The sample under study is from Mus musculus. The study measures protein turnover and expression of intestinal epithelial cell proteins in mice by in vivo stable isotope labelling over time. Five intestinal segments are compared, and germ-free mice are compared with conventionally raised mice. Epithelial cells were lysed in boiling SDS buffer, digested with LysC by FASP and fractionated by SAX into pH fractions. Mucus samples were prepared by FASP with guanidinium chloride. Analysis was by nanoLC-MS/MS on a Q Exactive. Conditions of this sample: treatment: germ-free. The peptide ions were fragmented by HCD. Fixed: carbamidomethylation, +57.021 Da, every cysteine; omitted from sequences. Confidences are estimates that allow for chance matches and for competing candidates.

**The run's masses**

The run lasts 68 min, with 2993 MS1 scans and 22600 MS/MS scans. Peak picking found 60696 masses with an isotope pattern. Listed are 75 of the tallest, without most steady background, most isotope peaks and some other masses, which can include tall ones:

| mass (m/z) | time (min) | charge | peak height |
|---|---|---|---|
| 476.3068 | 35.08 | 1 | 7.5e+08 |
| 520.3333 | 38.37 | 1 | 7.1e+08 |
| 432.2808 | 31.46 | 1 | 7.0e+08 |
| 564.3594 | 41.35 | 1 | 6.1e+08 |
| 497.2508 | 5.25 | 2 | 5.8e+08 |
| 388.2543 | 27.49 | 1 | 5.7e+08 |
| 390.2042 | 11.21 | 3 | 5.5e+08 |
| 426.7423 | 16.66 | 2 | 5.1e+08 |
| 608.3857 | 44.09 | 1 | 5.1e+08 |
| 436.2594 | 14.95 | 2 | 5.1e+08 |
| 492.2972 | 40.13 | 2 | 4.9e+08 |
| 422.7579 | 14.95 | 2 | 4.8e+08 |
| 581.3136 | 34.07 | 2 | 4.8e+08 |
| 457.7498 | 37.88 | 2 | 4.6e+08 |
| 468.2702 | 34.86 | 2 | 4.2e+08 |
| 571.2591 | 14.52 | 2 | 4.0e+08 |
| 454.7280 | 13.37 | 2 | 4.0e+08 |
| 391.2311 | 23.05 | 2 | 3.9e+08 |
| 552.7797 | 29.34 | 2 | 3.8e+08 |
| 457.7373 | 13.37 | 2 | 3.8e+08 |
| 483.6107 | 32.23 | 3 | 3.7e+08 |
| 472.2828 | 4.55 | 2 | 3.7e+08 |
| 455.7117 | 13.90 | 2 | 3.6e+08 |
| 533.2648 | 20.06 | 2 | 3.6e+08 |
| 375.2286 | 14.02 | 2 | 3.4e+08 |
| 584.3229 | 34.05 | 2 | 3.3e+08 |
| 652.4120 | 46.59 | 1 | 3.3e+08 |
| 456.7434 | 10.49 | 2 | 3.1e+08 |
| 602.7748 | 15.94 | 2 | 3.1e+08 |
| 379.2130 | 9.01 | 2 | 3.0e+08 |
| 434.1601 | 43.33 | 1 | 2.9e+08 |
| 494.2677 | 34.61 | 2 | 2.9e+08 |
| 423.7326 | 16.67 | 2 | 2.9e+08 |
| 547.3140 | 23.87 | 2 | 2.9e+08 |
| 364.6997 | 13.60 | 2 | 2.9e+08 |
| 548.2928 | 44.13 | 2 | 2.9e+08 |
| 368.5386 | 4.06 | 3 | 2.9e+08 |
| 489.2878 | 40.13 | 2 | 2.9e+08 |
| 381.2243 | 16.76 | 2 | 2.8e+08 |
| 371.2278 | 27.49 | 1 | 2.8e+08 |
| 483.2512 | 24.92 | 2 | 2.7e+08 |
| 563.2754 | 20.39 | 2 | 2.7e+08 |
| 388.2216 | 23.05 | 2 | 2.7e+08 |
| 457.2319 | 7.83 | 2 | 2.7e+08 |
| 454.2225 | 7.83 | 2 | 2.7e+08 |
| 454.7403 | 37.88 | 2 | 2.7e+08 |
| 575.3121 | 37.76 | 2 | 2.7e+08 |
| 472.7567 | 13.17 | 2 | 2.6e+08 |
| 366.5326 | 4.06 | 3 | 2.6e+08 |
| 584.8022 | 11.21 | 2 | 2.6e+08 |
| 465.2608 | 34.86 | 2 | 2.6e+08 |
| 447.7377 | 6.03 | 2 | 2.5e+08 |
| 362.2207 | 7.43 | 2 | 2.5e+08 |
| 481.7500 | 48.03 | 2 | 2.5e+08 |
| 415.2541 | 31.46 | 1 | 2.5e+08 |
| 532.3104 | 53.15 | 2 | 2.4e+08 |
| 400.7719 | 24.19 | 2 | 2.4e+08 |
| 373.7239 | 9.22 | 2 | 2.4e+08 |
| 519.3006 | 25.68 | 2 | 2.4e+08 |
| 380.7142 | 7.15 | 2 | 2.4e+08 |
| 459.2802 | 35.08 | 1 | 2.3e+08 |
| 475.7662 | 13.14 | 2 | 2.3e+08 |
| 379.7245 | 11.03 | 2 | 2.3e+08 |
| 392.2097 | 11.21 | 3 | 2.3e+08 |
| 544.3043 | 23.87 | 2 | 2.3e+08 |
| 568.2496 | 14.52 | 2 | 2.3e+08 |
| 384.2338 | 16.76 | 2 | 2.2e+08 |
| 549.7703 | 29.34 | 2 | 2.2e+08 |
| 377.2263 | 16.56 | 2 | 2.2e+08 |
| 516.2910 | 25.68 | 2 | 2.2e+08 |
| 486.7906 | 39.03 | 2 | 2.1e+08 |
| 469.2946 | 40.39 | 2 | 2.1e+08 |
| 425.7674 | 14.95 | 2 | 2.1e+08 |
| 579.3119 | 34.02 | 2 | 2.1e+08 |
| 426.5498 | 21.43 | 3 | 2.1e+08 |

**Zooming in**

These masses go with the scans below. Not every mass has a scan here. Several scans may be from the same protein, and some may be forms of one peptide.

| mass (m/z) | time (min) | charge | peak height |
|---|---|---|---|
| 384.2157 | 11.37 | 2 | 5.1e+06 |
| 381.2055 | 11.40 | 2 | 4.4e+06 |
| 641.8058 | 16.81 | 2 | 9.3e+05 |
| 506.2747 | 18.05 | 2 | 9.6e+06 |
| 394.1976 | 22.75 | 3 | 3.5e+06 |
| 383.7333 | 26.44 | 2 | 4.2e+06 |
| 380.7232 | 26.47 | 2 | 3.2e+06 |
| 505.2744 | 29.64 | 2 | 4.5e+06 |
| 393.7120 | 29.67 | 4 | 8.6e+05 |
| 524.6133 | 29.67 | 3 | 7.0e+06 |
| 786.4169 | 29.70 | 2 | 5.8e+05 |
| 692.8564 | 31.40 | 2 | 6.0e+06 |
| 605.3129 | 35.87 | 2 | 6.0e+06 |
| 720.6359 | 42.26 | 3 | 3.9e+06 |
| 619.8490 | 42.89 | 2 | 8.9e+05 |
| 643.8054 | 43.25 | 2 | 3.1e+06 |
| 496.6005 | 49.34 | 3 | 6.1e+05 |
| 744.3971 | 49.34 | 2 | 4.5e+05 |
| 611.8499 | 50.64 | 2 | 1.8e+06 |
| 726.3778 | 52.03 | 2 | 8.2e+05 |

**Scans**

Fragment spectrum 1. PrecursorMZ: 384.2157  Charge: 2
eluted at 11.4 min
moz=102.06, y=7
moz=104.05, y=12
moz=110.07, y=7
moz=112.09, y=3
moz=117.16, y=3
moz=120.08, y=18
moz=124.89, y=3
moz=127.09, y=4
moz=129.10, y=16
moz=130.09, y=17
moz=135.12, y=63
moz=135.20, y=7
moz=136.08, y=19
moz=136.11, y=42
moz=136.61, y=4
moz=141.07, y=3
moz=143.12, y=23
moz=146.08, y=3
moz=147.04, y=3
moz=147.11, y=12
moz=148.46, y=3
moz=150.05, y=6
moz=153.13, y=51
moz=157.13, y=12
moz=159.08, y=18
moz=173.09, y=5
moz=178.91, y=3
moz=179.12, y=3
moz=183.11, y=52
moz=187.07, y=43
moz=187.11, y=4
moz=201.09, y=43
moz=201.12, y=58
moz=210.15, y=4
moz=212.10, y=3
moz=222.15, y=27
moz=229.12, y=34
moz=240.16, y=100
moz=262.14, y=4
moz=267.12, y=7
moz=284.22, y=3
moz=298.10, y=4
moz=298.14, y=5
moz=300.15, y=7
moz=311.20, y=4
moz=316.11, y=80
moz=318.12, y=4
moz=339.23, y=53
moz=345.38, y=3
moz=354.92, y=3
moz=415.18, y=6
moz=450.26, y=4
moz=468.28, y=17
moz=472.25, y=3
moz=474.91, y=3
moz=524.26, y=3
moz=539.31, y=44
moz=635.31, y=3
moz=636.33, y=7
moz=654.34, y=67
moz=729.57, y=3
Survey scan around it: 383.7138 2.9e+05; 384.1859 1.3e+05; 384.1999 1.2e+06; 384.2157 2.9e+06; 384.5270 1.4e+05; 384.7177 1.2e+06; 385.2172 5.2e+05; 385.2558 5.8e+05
Identified fragments:
ion	m/z
y1 +K(+6)	153.13
y2 +S	240.16
y3 +V	339.23
y4 +E	468.28
y5 +A	539.31
y6 +D	654.34
b2 +LD	229.12
b3 +A	300.15
y1-H2O	135.12
y1-NH3	136.11
y2-H2O	222.15
y4-H2O	450.26
y6-H2O	636.33
a2	201.12
int(DA-CO)	159.08
int(AE-CO)	173.09
int(DA)	187.07
int(VS)	187.11
int(AE)	201.09
int(DAE-H2O)	298.10
int(DAE)	316.11
int(DAEV)	415.18
Imm-E	102.06
Proposed peptide: LDAEVSK(+6) (firm)
Source protein: Catenin alpha-1 (Ctnna1, P26231)

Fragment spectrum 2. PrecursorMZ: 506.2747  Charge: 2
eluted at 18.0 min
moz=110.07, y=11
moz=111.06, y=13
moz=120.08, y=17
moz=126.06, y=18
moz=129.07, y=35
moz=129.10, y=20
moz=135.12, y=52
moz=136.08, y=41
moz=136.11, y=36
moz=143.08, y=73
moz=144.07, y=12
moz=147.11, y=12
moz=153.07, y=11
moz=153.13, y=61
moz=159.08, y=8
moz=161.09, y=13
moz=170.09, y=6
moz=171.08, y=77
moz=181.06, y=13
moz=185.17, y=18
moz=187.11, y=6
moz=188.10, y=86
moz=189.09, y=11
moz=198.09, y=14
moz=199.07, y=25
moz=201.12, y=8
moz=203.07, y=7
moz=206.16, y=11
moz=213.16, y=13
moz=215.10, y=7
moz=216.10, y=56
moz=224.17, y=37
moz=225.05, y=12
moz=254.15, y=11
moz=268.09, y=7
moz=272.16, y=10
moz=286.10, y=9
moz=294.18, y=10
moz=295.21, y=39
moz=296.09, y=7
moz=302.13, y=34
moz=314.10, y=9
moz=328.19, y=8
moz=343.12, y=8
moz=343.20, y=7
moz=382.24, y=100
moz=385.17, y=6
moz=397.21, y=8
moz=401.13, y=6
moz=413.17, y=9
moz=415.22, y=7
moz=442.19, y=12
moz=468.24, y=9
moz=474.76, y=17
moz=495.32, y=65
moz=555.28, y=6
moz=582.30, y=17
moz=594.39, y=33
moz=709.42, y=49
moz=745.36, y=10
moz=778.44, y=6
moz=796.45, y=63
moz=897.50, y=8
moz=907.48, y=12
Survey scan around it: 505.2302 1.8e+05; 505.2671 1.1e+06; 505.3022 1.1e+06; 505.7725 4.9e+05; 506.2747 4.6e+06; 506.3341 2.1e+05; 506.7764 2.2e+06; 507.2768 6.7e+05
Identified fragments:
ion	m/z
y1 +K(+6)	153.13
y2 +A	224.17
y3 +A	295.21
y4 +S	382.24
y5 +I	495.32
y6 +V	594.39
y7 +D	709.42
y8 +S	796.45
y9 +T	897.50
b2 +NT	216.10
y1-H2O	135.12
y1-NH3	136.11
y2-H2O	206.16
y8-H2O	778.44
b2-H2O	198.09
b2-NH3	199.07
b3-NH3	286.10
b4-NH3	401.13
a2	188.10
int(AA)	143.08
int(SA)	159.08
int(TS-CO)	161.09
int(TS-H2O)	171.08
int(VI-CO)	185.17
int(DV-CO)	187.11
int(TS)	189.09
int(IS)	201.12
int(SD)	203.07
int(VI)	213.16
int(DV)	215.10
int(ISA-H2O)	254.15
int(ISA)	272.16
int(SDV)	302.13
int(DVI)	328.19
int(ISAA)	343.20
int(SDVI)	415.22
Proposed peptide: NTSDVISAAK(+6) (firm)
Source protein: Catenin alpha-1 (Ctnna1, P26231)

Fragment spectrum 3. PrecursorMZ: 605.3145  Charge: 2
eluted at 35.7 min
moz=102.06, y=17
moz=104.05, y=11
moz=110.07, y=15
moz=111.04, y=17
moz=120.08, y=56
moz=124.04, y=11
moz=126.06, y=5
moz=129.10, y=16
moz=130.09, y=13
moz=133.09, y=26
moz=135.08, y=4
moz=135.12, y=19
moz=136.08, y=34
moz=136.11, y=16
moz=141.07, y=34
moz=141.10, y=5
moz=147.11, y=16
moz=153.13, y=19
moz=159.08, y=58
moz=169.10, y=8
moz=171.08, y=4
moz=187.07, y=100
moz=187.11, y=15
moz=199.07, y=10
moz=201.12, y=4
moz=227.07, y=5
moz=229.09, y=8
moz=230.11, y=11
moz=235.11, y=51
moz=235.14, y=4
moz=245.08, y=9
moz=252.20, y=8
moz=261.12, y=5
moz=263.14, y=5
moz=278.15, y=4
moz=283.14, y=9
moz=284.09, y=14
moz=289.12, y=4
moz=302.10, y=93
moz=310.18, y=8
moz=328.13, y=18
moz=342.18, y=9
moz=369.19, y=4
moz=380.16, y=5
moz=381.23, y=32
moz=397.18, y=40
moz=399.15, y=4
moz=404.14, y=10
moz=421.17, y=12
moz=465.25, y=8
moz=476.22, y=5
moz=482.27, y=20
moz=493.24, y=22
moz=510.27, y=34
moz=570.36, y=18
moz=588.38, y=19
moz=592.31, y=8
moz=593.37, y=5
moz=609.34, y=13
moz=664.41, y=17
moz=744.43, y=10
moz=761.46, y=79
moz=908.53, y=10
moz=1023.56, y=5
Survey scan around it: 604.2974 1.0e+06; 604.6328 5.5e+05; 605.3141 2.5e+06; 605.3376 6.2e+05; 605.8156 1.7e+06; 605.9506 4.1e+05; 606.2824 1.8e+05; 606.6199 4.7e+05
Identified fragments:
ion	m/z
y1 +K(+6)	153.13
y2 +V	252.20
y5 +NNI	593.37
y6 +A	664.41
y7 +P	761.46
y7(2+)	381.23
y8 +F	908.53
y9 +D	1023.56
b2 +GE	187.07
b3 +D	302.10
y1-H2O	135.12
y1-NH3	136.11
y7-NH3	744.43
b3-H2O	284.09
a2	159.08
int(PA-CO)	141.10
int(PA)	169.10
int(ED-H2O)	227.07
int(NN)	229.09
int(ED)	245.08
int(PAN)	283.14
int(NNI)	342.18
int(PANN)	397.18
int(PANNI)	510.27
int(PANNIV)	609.34
Imm-E	102.06
Imm-F	120.08
Proposed peptide: GEDFPANNIVK(+6) (firm)
Source protein: Translocon-associated protein subunit alpha (Ssr1, Q9CY50)

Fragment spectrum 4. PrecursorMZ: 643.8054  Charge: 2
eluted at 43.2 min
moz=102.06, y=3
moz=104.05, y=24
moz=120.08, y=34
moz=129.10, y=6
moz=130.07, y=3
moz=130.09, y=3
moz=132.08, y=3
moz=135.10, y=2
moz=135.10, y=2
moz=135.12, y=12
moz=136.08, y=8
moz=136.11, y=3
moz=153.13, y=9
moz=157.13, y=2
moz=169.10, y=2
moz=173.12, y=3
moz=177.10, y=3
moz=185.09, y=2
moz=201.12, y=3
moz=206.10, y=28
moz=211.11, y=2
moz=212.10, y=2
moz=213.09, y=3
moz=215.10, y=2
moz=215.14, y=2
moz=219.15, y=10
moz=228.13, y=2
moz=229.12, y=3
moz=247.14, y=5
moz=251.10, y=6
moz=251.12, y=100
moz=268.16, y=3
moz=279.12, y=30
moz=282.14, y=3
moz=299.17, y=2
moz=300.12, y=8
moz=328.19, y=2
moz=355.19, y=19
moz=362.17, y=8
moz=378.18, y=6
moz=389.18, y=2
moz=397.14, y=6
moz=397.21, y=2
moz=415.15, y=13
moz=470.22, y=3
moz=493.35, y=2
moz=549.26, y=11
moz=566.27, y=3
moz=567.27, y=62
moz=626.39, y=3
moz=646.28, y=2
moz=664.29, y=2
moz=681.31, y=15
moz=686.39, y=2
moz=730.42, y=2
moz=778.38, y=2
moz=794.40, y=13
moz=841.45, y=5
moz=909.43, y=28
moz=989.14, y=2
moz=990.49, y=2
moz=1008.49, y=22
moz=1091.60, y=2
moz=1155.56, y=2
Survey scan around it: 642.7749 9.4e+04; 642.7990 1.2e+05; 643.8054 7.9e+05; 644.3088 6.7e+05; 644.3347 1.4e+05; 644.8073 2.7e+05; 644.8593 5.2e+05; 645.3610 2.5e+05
Identified fragments:
ion	m/z
y1 +K(+6)	153.13
y2 +D	268.16
y3 +S	355.19
y4 +D	470.22
y5 +P	567.27
y6 +N	681.31
y7 +L	794.40
y8 +D	909.43
y9 +V	1008.49
y10 +F	1155.56
b2 +MF	279.12
b3 +V	378.18
y1-H2O	135.12
y1-NH3	136.11
y5-H2O	549.26
y6-NH3	664.29
y9-H2O	990.49
a2	251.12
int(PD-CO)	185.09
int(DL-CO)	201.12
int(NP)	212.10
int(PD)	213.09
int(VD)	215.10
int(FV-CO)	219.15
int(LN)	228.13
int(DL)	229.12
int(FV)	247.14
int(PDS)	300.12
int(VDL)	328.19
int(FVD)	362.17
int(PDSD)	415.15
Imm-M	104.05
Imm-F	120.08
Proposed peptide: MFVDLNPDSDK(+6) (firm)
Source protein: Guanine nucleotide-binding protein subunit alpha-11 (Gna11, P21278) (or a close relative)

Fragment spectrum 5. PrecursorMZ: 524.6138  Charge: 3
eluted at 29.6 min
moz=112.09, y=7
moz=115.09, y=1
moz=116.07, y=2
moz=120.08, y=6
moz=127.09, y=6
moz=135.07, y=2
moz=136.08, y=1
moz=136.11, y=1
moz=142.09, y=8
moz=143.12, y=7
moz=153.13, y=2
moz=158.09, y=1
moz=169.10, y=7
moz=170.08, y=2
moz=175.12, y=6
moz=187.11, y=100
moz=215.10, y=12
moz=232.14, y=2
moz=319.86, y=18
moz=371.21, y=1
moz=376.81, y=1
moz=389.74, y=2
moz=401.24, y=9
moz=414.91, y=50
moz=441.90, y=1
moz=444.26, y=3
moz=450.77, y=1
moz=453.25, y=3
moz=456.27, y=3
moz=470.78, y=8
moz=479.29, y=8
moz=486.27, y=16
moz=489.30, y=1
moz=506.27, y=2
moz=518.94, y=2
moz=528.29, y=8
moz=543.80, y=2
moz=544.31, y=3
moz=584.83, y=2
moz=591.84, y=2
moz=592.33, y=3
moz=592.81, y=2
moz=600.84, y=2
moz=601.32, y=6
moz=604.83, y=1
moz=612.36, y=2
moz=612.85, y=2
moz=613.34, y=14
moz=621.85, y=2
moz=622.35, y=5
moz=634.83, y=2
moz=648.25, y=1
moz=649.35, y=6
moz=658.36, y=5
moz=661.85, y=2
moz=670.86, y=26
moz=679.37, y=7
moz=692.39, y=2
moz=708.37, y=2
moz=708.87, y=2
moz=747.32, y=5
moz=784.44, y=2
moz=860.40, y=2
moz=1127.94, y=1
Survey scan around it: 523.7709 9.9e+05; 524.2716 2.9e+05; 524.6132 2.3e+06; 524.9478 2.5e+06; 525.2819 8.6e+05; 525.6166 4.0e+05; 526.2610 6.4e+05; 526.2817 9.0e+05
Identified fragments:
ion	m/z
y1 +R	175.12
y2 +G	232.14
y8(2+)	401.24
y9(2+) +R	479.29
y12(2+) +GLD	621.85
y12(3+)	414.91
y13(2+) +D	679.37
y13(3+)	453.25
y14(3+) +V	486.27
b2 +DV	215.10
b13(2+)	670.86
y1-NH3	158.09
y3-NH3	371.21
y6-NH3	612.36
y8-NH3	784.44
y9-NH3(2+)	470.78
y10-NH3(2+)	528.29
y11-NH3(2+)	584.83
y12-H2O(2+)	612.85
y12-NH3(2+)	613.34
b13-H2O(2+)	661.85
a2	187.11
prec-NH3(3+)	518.94
Imm-R-NH3	112.09
Proposed peptide: DVDGLDRTAGAIRGR (firm)
Source protein: Catenin alpha-1 (Ctnna1, P26231)

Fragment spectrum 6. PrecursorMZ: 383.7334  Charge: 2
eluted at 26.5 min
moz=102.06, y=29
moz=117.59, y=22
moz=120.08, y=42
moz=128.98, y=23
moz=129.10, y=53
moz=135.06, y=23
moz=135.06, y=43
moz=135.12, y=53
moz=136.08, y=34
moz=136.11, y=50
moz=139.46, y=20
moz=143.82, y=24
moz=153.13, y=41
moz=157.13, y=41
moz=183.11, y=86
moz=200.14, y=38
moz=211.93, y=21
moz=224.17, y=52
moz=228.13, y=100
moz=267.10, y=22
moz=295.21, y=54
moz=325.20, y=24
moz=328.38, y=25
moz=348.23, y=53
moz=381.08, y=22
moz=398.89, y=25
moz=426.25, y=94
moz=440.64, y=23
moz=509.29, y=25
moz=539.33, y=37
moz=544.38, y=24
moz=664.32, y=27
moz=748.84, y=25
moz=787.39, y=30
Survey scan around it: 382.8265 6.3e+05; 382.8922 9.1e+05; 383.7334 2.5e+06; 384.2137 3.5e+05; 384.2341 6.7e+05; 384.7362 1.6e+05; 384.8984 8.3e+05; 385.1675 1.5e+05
Identified fragments:
ion	m/z
y1 +K(+6)	153.13
y2 +A	224.17
y3 +A	295.21
y4 +M	426.25
y5 +I	539.33
b2 +LN	228.13
y1-H2O	135.12
y1-NH3	136.11
a2	200.14
Proposed peptide: LNIMAAK(+6) (firm)
Source protein: Catenin alpha-1 (Ctnna1, P26231)

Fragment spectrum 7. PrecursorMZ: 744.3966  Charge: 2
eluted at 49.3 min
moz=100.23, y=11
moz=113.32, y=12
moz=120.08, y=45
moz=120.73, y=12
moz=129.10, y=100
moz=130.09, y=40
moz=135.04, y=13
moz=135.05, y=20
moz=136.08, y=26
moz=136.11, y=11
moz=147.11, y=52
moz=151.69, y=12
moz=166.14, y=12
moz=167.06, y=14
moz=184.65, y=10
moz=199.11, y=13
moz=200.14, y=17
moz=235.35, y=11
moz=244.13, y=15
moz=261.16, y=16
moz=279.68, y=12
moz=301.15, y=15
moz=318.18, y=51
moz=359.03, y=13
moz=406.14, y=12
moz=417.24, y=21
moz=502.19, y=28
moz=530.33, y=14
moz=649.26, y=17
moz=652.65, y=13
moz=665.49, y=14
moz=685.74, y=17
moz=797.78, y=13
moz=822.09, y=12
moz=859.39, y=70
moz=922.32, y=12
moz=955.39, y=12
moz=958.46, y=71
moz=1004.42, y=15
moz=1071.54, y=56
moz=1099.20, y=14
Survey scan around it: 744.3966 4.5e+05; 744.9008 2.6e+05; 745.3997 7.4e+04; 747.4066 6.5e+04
Identified fragments:
ion	m/z
y1 +K	147.11
y2 +N	261.16
y3 +G	318.18
y4 +V	417.24
y5 +L	530.33
b4	502.19
b5 +F	649.26
b7 +PI	859.39
b8 +V	958.46
b9 +L	1071.54
y1-H2O	129.10
y1-NH3	130.09
y2-NH3	244.13
y3-NH3	301.15
Imm-F	120.08
Proposed peptide: DRDDFPIVLVGNK (firm)
Source protein: Ras-related protein R-Ras (Rras, P10833)

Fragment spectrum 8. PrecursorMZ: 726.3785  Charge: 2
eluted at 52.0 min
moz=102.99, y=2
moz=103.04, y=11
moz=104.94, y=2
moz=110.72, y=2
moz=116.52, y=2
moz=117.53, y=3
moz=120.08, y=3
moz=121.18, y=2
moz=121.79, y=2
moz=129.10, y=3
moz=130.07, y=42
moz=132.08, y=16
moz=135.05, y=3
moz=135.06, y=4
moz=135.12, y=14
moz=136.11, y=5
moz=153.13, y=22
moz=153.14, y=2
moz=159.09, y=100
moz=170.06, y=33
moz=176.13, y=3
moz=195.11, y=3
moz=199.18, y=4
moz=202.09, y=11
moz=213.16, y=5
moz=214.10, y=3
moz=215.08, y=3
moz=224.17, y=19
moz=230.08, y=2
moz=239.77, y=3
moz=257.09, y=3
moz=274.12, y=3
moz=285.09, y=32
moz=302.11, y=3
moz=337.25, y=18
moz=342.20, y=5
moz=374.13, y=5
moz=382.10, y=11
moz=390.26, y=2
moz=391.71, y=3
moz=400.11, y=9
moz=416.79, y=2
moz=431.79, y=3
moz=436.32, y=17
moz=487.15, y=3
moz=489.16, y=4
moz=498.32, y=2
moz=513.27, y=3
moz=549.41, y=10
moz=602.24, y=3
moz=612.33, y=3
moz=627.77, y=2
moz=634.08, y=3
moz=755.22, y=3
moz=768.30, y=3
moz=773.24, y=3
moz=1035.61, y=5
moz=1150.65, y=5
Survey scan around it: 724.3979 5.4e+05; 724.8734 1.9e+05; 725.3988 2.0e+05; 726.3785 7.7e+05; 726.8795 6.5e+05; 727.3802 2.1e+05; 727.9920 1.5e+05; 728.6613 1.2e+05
Identified fragments:
ion	m/z
y1 +K(+6)	153.13
y2 +A	224.17
y3 +L	337.25
y4 +V	436.32
y5 +I	549.41
y10	1035.61
y11 +D	1150.65
b2 +WD	302.11
y1-H2O	135.12
y1-NH3	136.11
b7-NH3	773.24
a2	274.12
int(IV)	213.16
int(ND)	230.08
int(DII)	342.20
int(DSGN)	374.13
Imm-W	159.09
Proposed peptide: WDDSGNDIIVLAK(+6) (firm)
Source protein: Catenin alpha-1 (Ctnna1, P26231) (or a close relative)

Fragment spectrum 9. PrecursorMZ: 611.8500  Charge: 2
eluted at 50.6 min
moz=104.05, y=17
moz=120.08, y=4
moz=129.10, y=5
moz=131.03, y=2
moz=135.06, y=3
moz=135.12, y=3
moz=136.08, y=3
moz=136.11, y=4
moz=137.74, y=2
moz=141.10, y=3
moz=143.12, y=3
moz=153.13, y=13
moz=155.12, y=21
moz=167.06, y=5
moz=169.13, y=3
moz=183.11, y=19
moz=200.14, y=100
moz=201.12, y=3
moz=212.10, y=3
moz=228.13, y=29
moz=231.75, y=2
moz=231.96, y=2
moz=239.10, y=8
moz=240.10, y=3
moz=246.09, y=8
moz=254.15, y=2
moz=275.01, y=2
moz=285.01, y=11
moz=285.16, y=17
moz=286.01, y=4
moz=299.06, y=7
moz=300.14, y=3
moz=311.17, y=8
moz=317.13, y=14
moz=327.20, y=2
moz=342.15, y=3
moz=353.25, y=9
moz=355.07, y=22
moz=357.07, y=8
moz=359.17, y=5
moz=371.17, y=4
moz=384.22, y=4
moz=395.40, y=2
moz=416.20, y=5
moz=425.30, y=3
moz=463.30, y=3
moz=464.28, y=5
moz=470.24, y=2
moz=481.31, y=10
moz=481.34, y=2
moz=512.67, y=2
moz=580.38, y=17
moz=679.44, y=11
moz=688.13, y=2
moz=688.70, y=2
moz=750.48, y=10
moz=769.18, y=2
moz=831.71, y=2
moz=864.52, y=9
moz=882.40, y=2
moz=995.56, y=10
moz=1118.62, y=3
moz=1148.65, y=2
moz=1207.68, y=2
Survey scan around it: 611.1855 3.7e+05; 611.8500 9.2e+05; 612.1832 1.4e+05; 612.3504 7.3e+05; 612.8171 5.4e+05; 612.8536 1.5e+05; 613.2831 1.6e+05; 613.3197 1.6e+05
Identified fragments:
ion	m/z
y1 +K(+6)	153.13
y3 +TV	353.25
y4 +Q	481.31
y5 +V	580.38
y6 +V	679.44
y7 +A	750.48
y8 +N	864.52
y9 +M	995.56
b2 +NL	228.13
b3 +M	359.17
y1-H2O	135.12
y1-NH3	136.11
y4-H2O	463.30
y4-NH3	464.28
b3-NH3	342.15
a2	200.14
int(TV-H2O)	183.11
int(TV)	201.12
int(MN)	246.09
int(NAV)	285.16
int(MNA)	317.13
int(VVQ)	327.20
int(NAVV)	384.22
int(MNAV)	416.20
Imm-M	104.05
Proposed peptide: NLMNAVVQTVK(+6) (firm)
Source protein: Catenin alpha-1 (Ctnna1, P26231) (or a close relative)

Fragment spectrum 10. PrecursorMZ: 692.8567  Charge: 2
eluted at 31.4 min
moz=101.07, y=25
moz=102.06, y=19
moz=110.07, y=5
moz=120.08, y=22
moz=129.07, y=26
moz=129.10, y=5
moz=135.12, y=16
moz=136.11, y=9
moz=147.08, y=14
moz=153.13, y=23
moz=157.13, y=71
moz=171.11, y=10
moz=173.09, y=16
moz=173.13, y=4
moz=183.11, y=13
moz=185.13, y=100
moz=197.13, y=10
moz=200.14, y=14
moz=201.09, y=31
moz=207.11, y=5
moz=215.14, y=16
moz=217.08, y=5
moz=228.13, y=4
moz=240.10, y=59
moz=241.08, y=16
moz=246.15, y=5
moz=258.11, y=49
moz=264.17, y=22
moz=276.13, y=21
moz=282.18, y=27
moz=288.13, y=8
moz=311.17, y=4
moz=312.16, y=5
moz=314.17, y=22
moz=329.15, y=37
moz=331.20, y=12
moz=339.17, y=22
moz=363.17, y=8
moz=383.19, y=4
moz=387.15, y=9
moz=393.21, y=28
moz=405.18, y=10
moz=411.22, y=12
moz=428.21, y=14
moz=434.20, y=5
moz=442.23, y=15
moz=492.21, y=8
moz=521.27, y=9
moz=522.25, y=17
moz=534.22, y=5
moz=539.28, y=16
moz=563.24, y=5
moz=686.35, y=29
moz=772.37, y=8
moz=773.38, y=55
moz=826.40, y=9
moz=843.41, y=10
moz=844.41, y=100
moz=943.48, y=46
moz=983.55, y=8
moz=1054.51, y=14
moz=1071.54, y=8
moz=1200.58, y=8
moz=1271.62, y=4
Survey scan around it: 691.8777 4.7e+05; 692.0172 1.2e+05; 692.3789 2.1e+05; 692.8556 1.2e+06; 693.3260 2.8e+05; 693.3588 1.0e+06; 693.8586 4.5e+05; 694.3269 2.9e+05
Identified fragments:
ion	m/z
y1 +K(+6)	153.13
y2 +E	282.18
y3 +E	411.22
y4 +Q	539.28
y5 +F	686.35
y6 +S	773.38
y7 +A	844.41
y8 +V	943.48
y9 +Q	1071.54
y10 +E	1200.58
y11 +A	1271.62
b2 +IA	185.13
b3 +E	314.17
b4 +Q	442.23
y1-H2O	135.12
y1-NH3	136.11
y2-H2O	264.17
y3-H2O	393.21
y4-H2O	521.27
y4-NH3	522.25
y7-H2O	826.40
y9-NH3	1054.51
a2	157.13
int(VA)	171.11
int(AE-CO)	173.09
int(QV-CO)	200.14
int(AE)	201.09
int(QV)	228.13
int(EQ-H2O)	240.10
int(EQ)	258.11
int(FQ)	276.13
int(AEQ)	329.15
int(SFQ)	363.17
int(QEE)	387.15
int(FQE)	405.18
int(AEQV)	428.21
int(ASFQ)	434.20
int(SFQE)	492.21
int(FQEE)	534.22
Imm-Q	101.07
Imm-E	102.06
Imm-F	120.08
Proposed peptide: IAEQVASFQEEK(+6) (firm)
Source protein: Catenin alpha-1 (Ctnna1, P26231)

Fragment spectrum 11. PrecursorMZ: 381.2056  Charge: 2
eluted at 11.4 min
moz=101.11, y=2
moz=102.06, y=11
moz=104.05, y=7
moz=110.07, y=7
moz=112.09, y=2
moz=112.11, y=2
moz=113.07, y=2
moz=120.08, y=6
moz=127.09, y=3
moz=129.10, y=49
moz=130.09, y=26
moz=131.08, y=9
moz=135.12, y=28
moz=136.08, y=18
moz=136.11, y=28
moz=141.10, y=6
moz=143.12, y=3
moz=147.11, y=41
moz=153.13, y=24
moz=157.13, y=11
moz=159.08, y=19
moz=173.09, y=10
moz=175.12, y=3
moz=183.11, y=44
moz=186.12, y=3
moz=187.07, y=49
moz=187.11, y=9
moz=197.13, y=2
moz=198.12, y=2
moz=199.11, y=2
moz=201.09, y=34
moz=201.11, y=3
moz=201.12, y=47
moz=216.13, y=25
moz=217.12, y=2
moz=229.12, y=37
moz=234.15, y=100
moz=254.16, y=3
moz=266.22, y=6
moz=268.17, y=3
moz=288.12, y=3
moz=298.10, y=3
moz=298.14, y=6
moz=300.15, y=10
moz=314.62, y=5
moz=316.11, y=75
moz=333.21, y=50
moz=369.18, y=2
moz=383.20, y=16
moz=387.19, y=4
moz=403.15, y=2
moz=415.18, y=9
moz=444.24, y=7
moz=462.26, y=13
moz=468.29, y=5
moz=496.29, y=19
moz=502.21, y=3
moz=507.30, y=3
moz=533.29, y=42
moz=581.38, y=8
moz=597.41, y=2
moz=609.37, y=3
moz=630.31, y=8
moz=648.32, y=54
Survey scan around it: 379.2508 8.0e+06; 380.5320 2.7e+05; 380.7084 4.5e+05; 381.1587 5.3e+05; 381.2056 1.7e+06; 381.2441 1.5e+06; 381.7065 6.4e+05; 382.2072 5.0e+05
Relative to scan 1, this peptide measures about 6.02 Da lighter. The peaks in common include scan 1's b2 and b3. Shifted by that mass: scan 1's y1 to 147.11, y2 to 234.15, y3 to 333.21, y4 to 462.26, y5 to 533.29.
Identified fragments:
ion	m/z
y1 +K	147.11
y2 +S	234.15
y3 +V	333.21
y4 +E	462.26
y5 +A	533.29
y6 +D	648.32
b2 +LD	229.12
b3 +A	300.15
y1-H2O	129.10
y1-NH3	130.09
y2-H2O	216.13
y2-NH3	217.12
y4-H2O	444.24
y6-H2O	630.31
a2	201.12
int(DA-CO)	159.08
int(AE-CO)	173.09
int(DA)	187.07
int(VS)	187.11
int(AE)	201.09
int(DAE-H2O)	298.10
int(DAE)	316.11
int(AEVS)	387.19
int(DAEV)	415.18
Imm-K	101.11
Imm-E	102.06
Proposed peptide: LDAEVSK (firm)
Source protein: Catenin alpha-1 (Ctnna1, P26231)

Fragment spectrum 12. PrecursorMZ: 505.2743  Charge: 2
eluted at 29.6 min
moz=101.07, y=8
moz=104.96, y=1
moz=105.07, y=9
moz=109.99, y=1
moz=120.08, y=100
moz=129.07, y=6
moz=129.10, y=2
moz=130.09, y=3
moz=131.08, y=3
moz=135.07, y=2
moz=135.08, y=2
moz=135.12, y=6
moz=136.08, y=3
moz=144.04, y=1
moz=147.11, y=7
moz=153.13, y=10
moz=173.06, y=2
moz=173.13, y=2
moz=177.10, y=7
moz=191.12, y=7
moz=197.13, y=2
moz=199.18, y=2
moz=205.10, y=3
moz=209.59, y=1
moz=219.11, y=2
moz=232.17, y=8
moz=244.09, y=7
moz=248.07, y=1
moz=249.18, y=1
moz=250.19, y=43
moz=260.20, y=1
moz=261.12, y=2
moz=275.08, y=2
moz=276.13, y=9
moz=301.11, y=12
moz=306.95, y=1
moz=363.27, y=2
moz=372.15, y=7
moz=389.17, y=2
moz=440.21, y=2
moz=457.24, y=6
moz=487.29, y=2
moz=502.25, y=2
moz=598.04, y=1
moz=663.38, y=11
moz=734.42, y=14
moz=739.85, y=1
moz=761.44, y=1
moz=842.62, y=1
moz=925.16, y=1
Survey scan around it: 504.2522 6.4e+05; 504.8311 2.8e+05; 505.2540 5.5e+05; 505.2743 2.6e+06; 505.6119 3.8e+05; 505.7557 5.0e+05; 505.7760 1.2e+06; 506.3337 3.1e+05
Identified fragments:
ion	m/z
y1 +K(+6)	153.13
y2 +P	250.19
y3 +I	363.27
y6 +GDQ	663.38
y7 +A	734.42
b2 +AG	129.07
b3 +F	276.13
y1-H2O	135.12
y2-H2O	232.17
a2	101.07
int(GD)	173.06
int(GF-CO)	177.10
int(FA-CO)	191.12
int(GF)	205.10
int(FA)	219.11
int(DQ)	244.09
int(GDQ)	301.11
int(AGDQ)	372.15
Imm-F	120.08
Proposed peptide: AGFAGDQIPK(+6) (firm)
Source protein: Beta-centractin (Actr1b, Q8R5C5) (or a close relative)

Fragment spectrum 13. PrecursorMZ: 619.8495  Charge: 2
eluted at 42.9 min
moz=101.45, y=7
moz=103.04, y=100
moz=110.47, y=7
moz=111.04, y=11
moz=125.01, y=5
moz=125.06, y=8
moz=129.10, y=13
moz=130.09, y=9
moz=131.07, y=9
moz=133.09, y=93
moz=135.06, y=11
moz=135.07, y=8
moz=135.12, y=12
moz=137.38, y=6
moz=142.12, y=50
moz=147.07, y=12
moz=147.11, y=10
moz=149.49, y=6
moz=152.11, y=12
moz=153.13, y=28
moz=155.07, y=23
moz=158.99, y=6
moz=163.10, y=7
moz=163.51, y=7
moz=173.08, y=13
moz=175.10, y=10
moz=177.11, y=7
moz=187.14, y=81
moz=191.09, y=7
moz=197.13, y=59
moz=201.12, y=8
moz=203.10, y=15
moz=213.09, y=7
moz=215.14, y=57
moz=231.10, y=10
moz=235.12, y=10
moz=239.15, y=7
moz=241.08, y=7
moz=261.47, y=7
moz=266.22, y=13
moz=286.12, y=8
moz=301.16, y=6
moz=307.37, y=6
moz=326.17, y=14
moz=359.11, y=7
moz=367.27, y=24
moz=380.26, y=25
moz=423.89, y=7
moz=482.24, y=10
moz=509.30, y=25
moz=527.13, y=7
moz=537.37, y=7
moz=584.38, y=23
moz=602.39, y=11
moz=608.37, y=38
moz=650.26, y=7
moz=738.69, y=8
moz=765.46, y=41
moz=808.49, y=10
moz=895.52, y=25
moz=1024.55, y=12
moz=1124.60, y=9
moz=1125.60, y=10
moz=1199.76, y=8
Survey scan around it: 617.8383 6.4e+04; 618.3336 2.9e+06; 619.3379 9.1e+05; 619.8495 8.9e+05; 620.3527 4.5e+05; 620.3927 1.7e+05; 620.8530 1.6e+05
Identified fragments:
ion	m/z
y1 +K(+6)	153.13
y2 +L	266.22
y3 +N	380.26
y4 +E	509.30
y5 +V	608.37
y7 +SI	808.49
y8 +S	895.52
y9 +E	1024.55
y10 +T	1125.60
b2 +IT	215.14
y1-H2O	135.12
b2-H2O	197.13
b3-H2O	326.17
a2	187.14
Proposed peptide: ITESSIVENLK(+6) (firm)
Source protein: Unconventional myosin-Ie (Myo1e, E9Q634)

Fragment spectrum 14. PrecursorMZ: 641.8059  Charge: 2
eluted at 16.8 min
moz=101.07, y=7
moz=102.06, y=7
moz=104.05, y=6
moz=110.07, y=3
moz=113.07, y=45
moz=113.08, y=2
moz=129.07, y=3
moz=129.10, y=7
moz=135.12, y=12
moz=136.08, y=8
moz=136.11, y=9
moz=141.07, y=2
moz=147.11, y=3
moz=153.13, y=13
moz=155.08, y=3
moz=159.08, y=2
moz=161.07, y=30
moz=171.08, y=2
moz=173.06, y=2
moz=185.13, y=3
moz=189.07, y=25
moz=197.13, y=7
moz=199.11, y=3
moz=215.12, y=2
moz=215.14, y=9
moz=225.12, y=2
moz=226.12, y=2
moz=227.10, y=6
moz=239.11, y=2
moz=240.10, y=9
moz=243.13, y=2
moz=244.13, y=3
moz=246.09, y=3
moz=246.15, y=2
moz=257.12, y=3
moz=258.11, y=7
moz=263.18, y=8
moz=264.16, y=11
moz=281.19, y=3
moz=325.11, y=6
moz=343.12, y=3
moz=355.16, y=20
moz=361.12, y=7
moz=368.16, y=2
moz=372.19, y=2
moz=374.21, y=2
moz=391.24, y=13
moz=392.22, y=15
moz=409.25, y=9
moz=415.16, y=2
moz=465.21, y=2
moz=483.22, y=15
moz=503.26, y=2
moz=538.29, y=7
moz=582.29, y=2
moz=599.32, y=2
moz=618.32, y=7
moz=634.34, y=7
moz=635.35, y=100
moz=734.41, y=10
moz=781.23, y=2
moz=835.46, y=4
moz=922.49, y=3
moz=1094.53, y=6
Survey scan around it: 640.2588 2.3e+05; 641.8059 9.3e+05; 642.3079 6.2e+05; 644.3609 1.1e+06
Identified fragments:
ion	m/z
y1 +K(+6)	153.13
y2 +Q	281.19
y3 +Q	409.25
y4 +E	538.29
y5 +P	635.35
y6 +V	734.41
y7 +T	835.46
y8 +S	922.49
y10 +GD	1094.53
b2 +GM	189.07
b3 +G	246.09
b4 +D	361.12
y1-H2O	135.12
y1-NH3	136.11
y2-H2O	263.18
y2-NH3	264.16
y3-H2O	391.24
y3-NH3	392.22
y5-NH3	618.32
a2	161.07
int(GD)	173.06
int(VP)	197.13
int(PE-CO)	199.11
int(PE)	227.10
int(EQ-H2O)	240.10
int(QQ)	257.12
int(EQ)	258.11
int(PEQ)	355.16
int(PEQQ)	483.22
Imm-Q	101.07
Imm-E	102.06
Imm-M	104.05
Proposed peptide: GMGDSTVPEQQK(+6) (firm)
Source protein: Carnitine O-acetyltransferase (Crat, P47934)

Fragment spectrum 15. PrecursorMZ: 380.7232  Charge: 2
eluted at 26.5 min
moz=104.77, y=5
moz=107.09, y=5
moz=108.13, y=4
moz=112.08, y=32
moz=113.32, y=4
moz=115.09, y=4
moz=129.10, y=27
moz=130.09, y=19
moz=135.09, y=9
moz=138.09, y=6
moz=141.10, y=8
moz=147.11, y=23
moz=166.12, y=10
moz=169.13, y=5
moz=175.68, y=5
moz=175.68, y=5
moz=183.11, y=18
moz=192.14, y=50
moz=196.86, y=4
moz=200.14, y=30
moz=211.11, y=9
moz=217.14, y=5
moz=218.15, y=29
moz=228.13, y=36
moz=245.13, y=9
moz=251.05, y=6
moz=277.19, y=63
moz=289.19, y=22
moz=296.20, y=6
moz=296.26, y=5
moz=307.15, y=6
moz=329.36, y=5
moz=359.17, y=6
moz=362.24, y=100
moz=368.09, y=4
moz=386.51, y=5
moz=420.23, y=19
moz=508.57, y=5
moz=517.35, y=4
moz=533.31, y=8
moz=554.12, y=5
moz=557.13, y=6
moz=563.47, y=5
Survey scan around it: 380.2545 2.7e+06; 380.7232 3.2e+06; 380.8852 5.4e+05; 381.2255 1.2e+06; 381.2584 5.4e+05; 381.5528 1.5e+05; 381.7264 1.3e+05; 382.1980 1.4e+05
Against scan 6, the neutral mass is about 6.02 Da lighter. Shared peaks include scan 6's b2. Moved by the same mass: that scan's y1 to 147.11, y2 to 218.15, y3 to 289.19, y4 to 420.23, y5 to 533.31.
Identified fragments:
ion	m/z
y1 +K	147.11
y2 +A	218.15
y3 +A	289.19
y4 +M	420.23
y5 +I	533.31
b2 +LN	228.13
y1-H2O	129.10
y1-NH3	130.09
b2-NH3	211.11
a2	200.14
int(NIM)	359.17
Proposed peptide: LNIMAAK (firm)
Source protein: Catenin alpha-1 (Ctnna1, P26231)

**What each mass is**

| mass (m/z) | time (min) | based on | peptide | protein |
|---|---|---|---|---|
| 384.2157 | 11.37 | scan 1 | LDAEVSK(+6) | Ctnna1 |
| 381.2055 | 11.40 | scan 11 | LDAEVSK | Ctnna1 |
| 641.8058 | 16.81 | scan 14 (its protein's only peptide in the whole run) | GMGDSTVPEQQK(+6) | Crat (rests on one peptide) |
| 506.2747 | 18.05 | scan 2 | NTSDVISAAK(+6) | Ctnna1 |
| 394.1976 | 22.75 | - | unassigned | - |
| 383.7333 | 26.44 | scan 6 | LNIMAAK(+6) | Ctnna1 |
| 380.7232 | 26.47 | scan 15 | LNIMAAK | Ctnna1 |
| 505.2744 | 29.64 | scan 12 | AGFAGDQIPK(+6) | Actr1b (or a close relative) |
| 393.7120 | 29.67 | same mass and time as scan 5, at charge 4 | DVDGLDRTAGAIRGR | Ctnna1 |
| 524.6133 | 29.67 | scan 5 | DVDGLDRTAGAIRGR | Ctnna1 |
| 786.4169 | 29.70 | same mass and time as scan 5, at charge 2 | DVDGLDRTAGAIRGR | Ctnna1 |
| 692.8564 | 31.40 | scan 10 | IAEQVASFQEEK(+6) | Ctnna1 |
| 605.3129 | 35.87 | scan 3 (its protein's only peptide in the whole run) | GEDFPANNIVK(+6) | Ssr1 (rests on one peptide) |
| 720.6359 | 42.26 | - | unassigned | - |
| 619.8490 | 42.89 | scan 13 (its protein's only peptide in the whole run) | ITESSIVENLK(+6) | Myo1e (rests on one peptide) |
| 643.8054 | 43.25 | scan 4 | MFVDLNPDSDK(+6) | Gna11 (or a close relative) |
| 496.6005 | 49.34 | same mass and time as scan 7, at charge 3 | DRDDFPIVLVGNK | Rras |
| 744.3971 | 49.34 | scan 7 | DRDDFPIVLVGNK | Rras |
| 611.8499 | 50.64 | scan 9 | NLMNAVVQTVK(+6) | Ctnna1 (or a close relative) |
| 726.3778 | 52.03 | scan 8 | WDDSGNDIIVLAK(+6) | Ctnna1 (or a close relative) |

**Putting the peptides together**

- Scans 1, 2, 5, 6, 8, 9, 10, 11 and 15: 7 peptides of Catenin alpha-1 (Ctnna1, P26231). These scans cover residues 187-193, 534-548, 684-695, 698-717, 738-747 and 824-834 of its 906 residues. 2 of the peptides could also come from a close relative.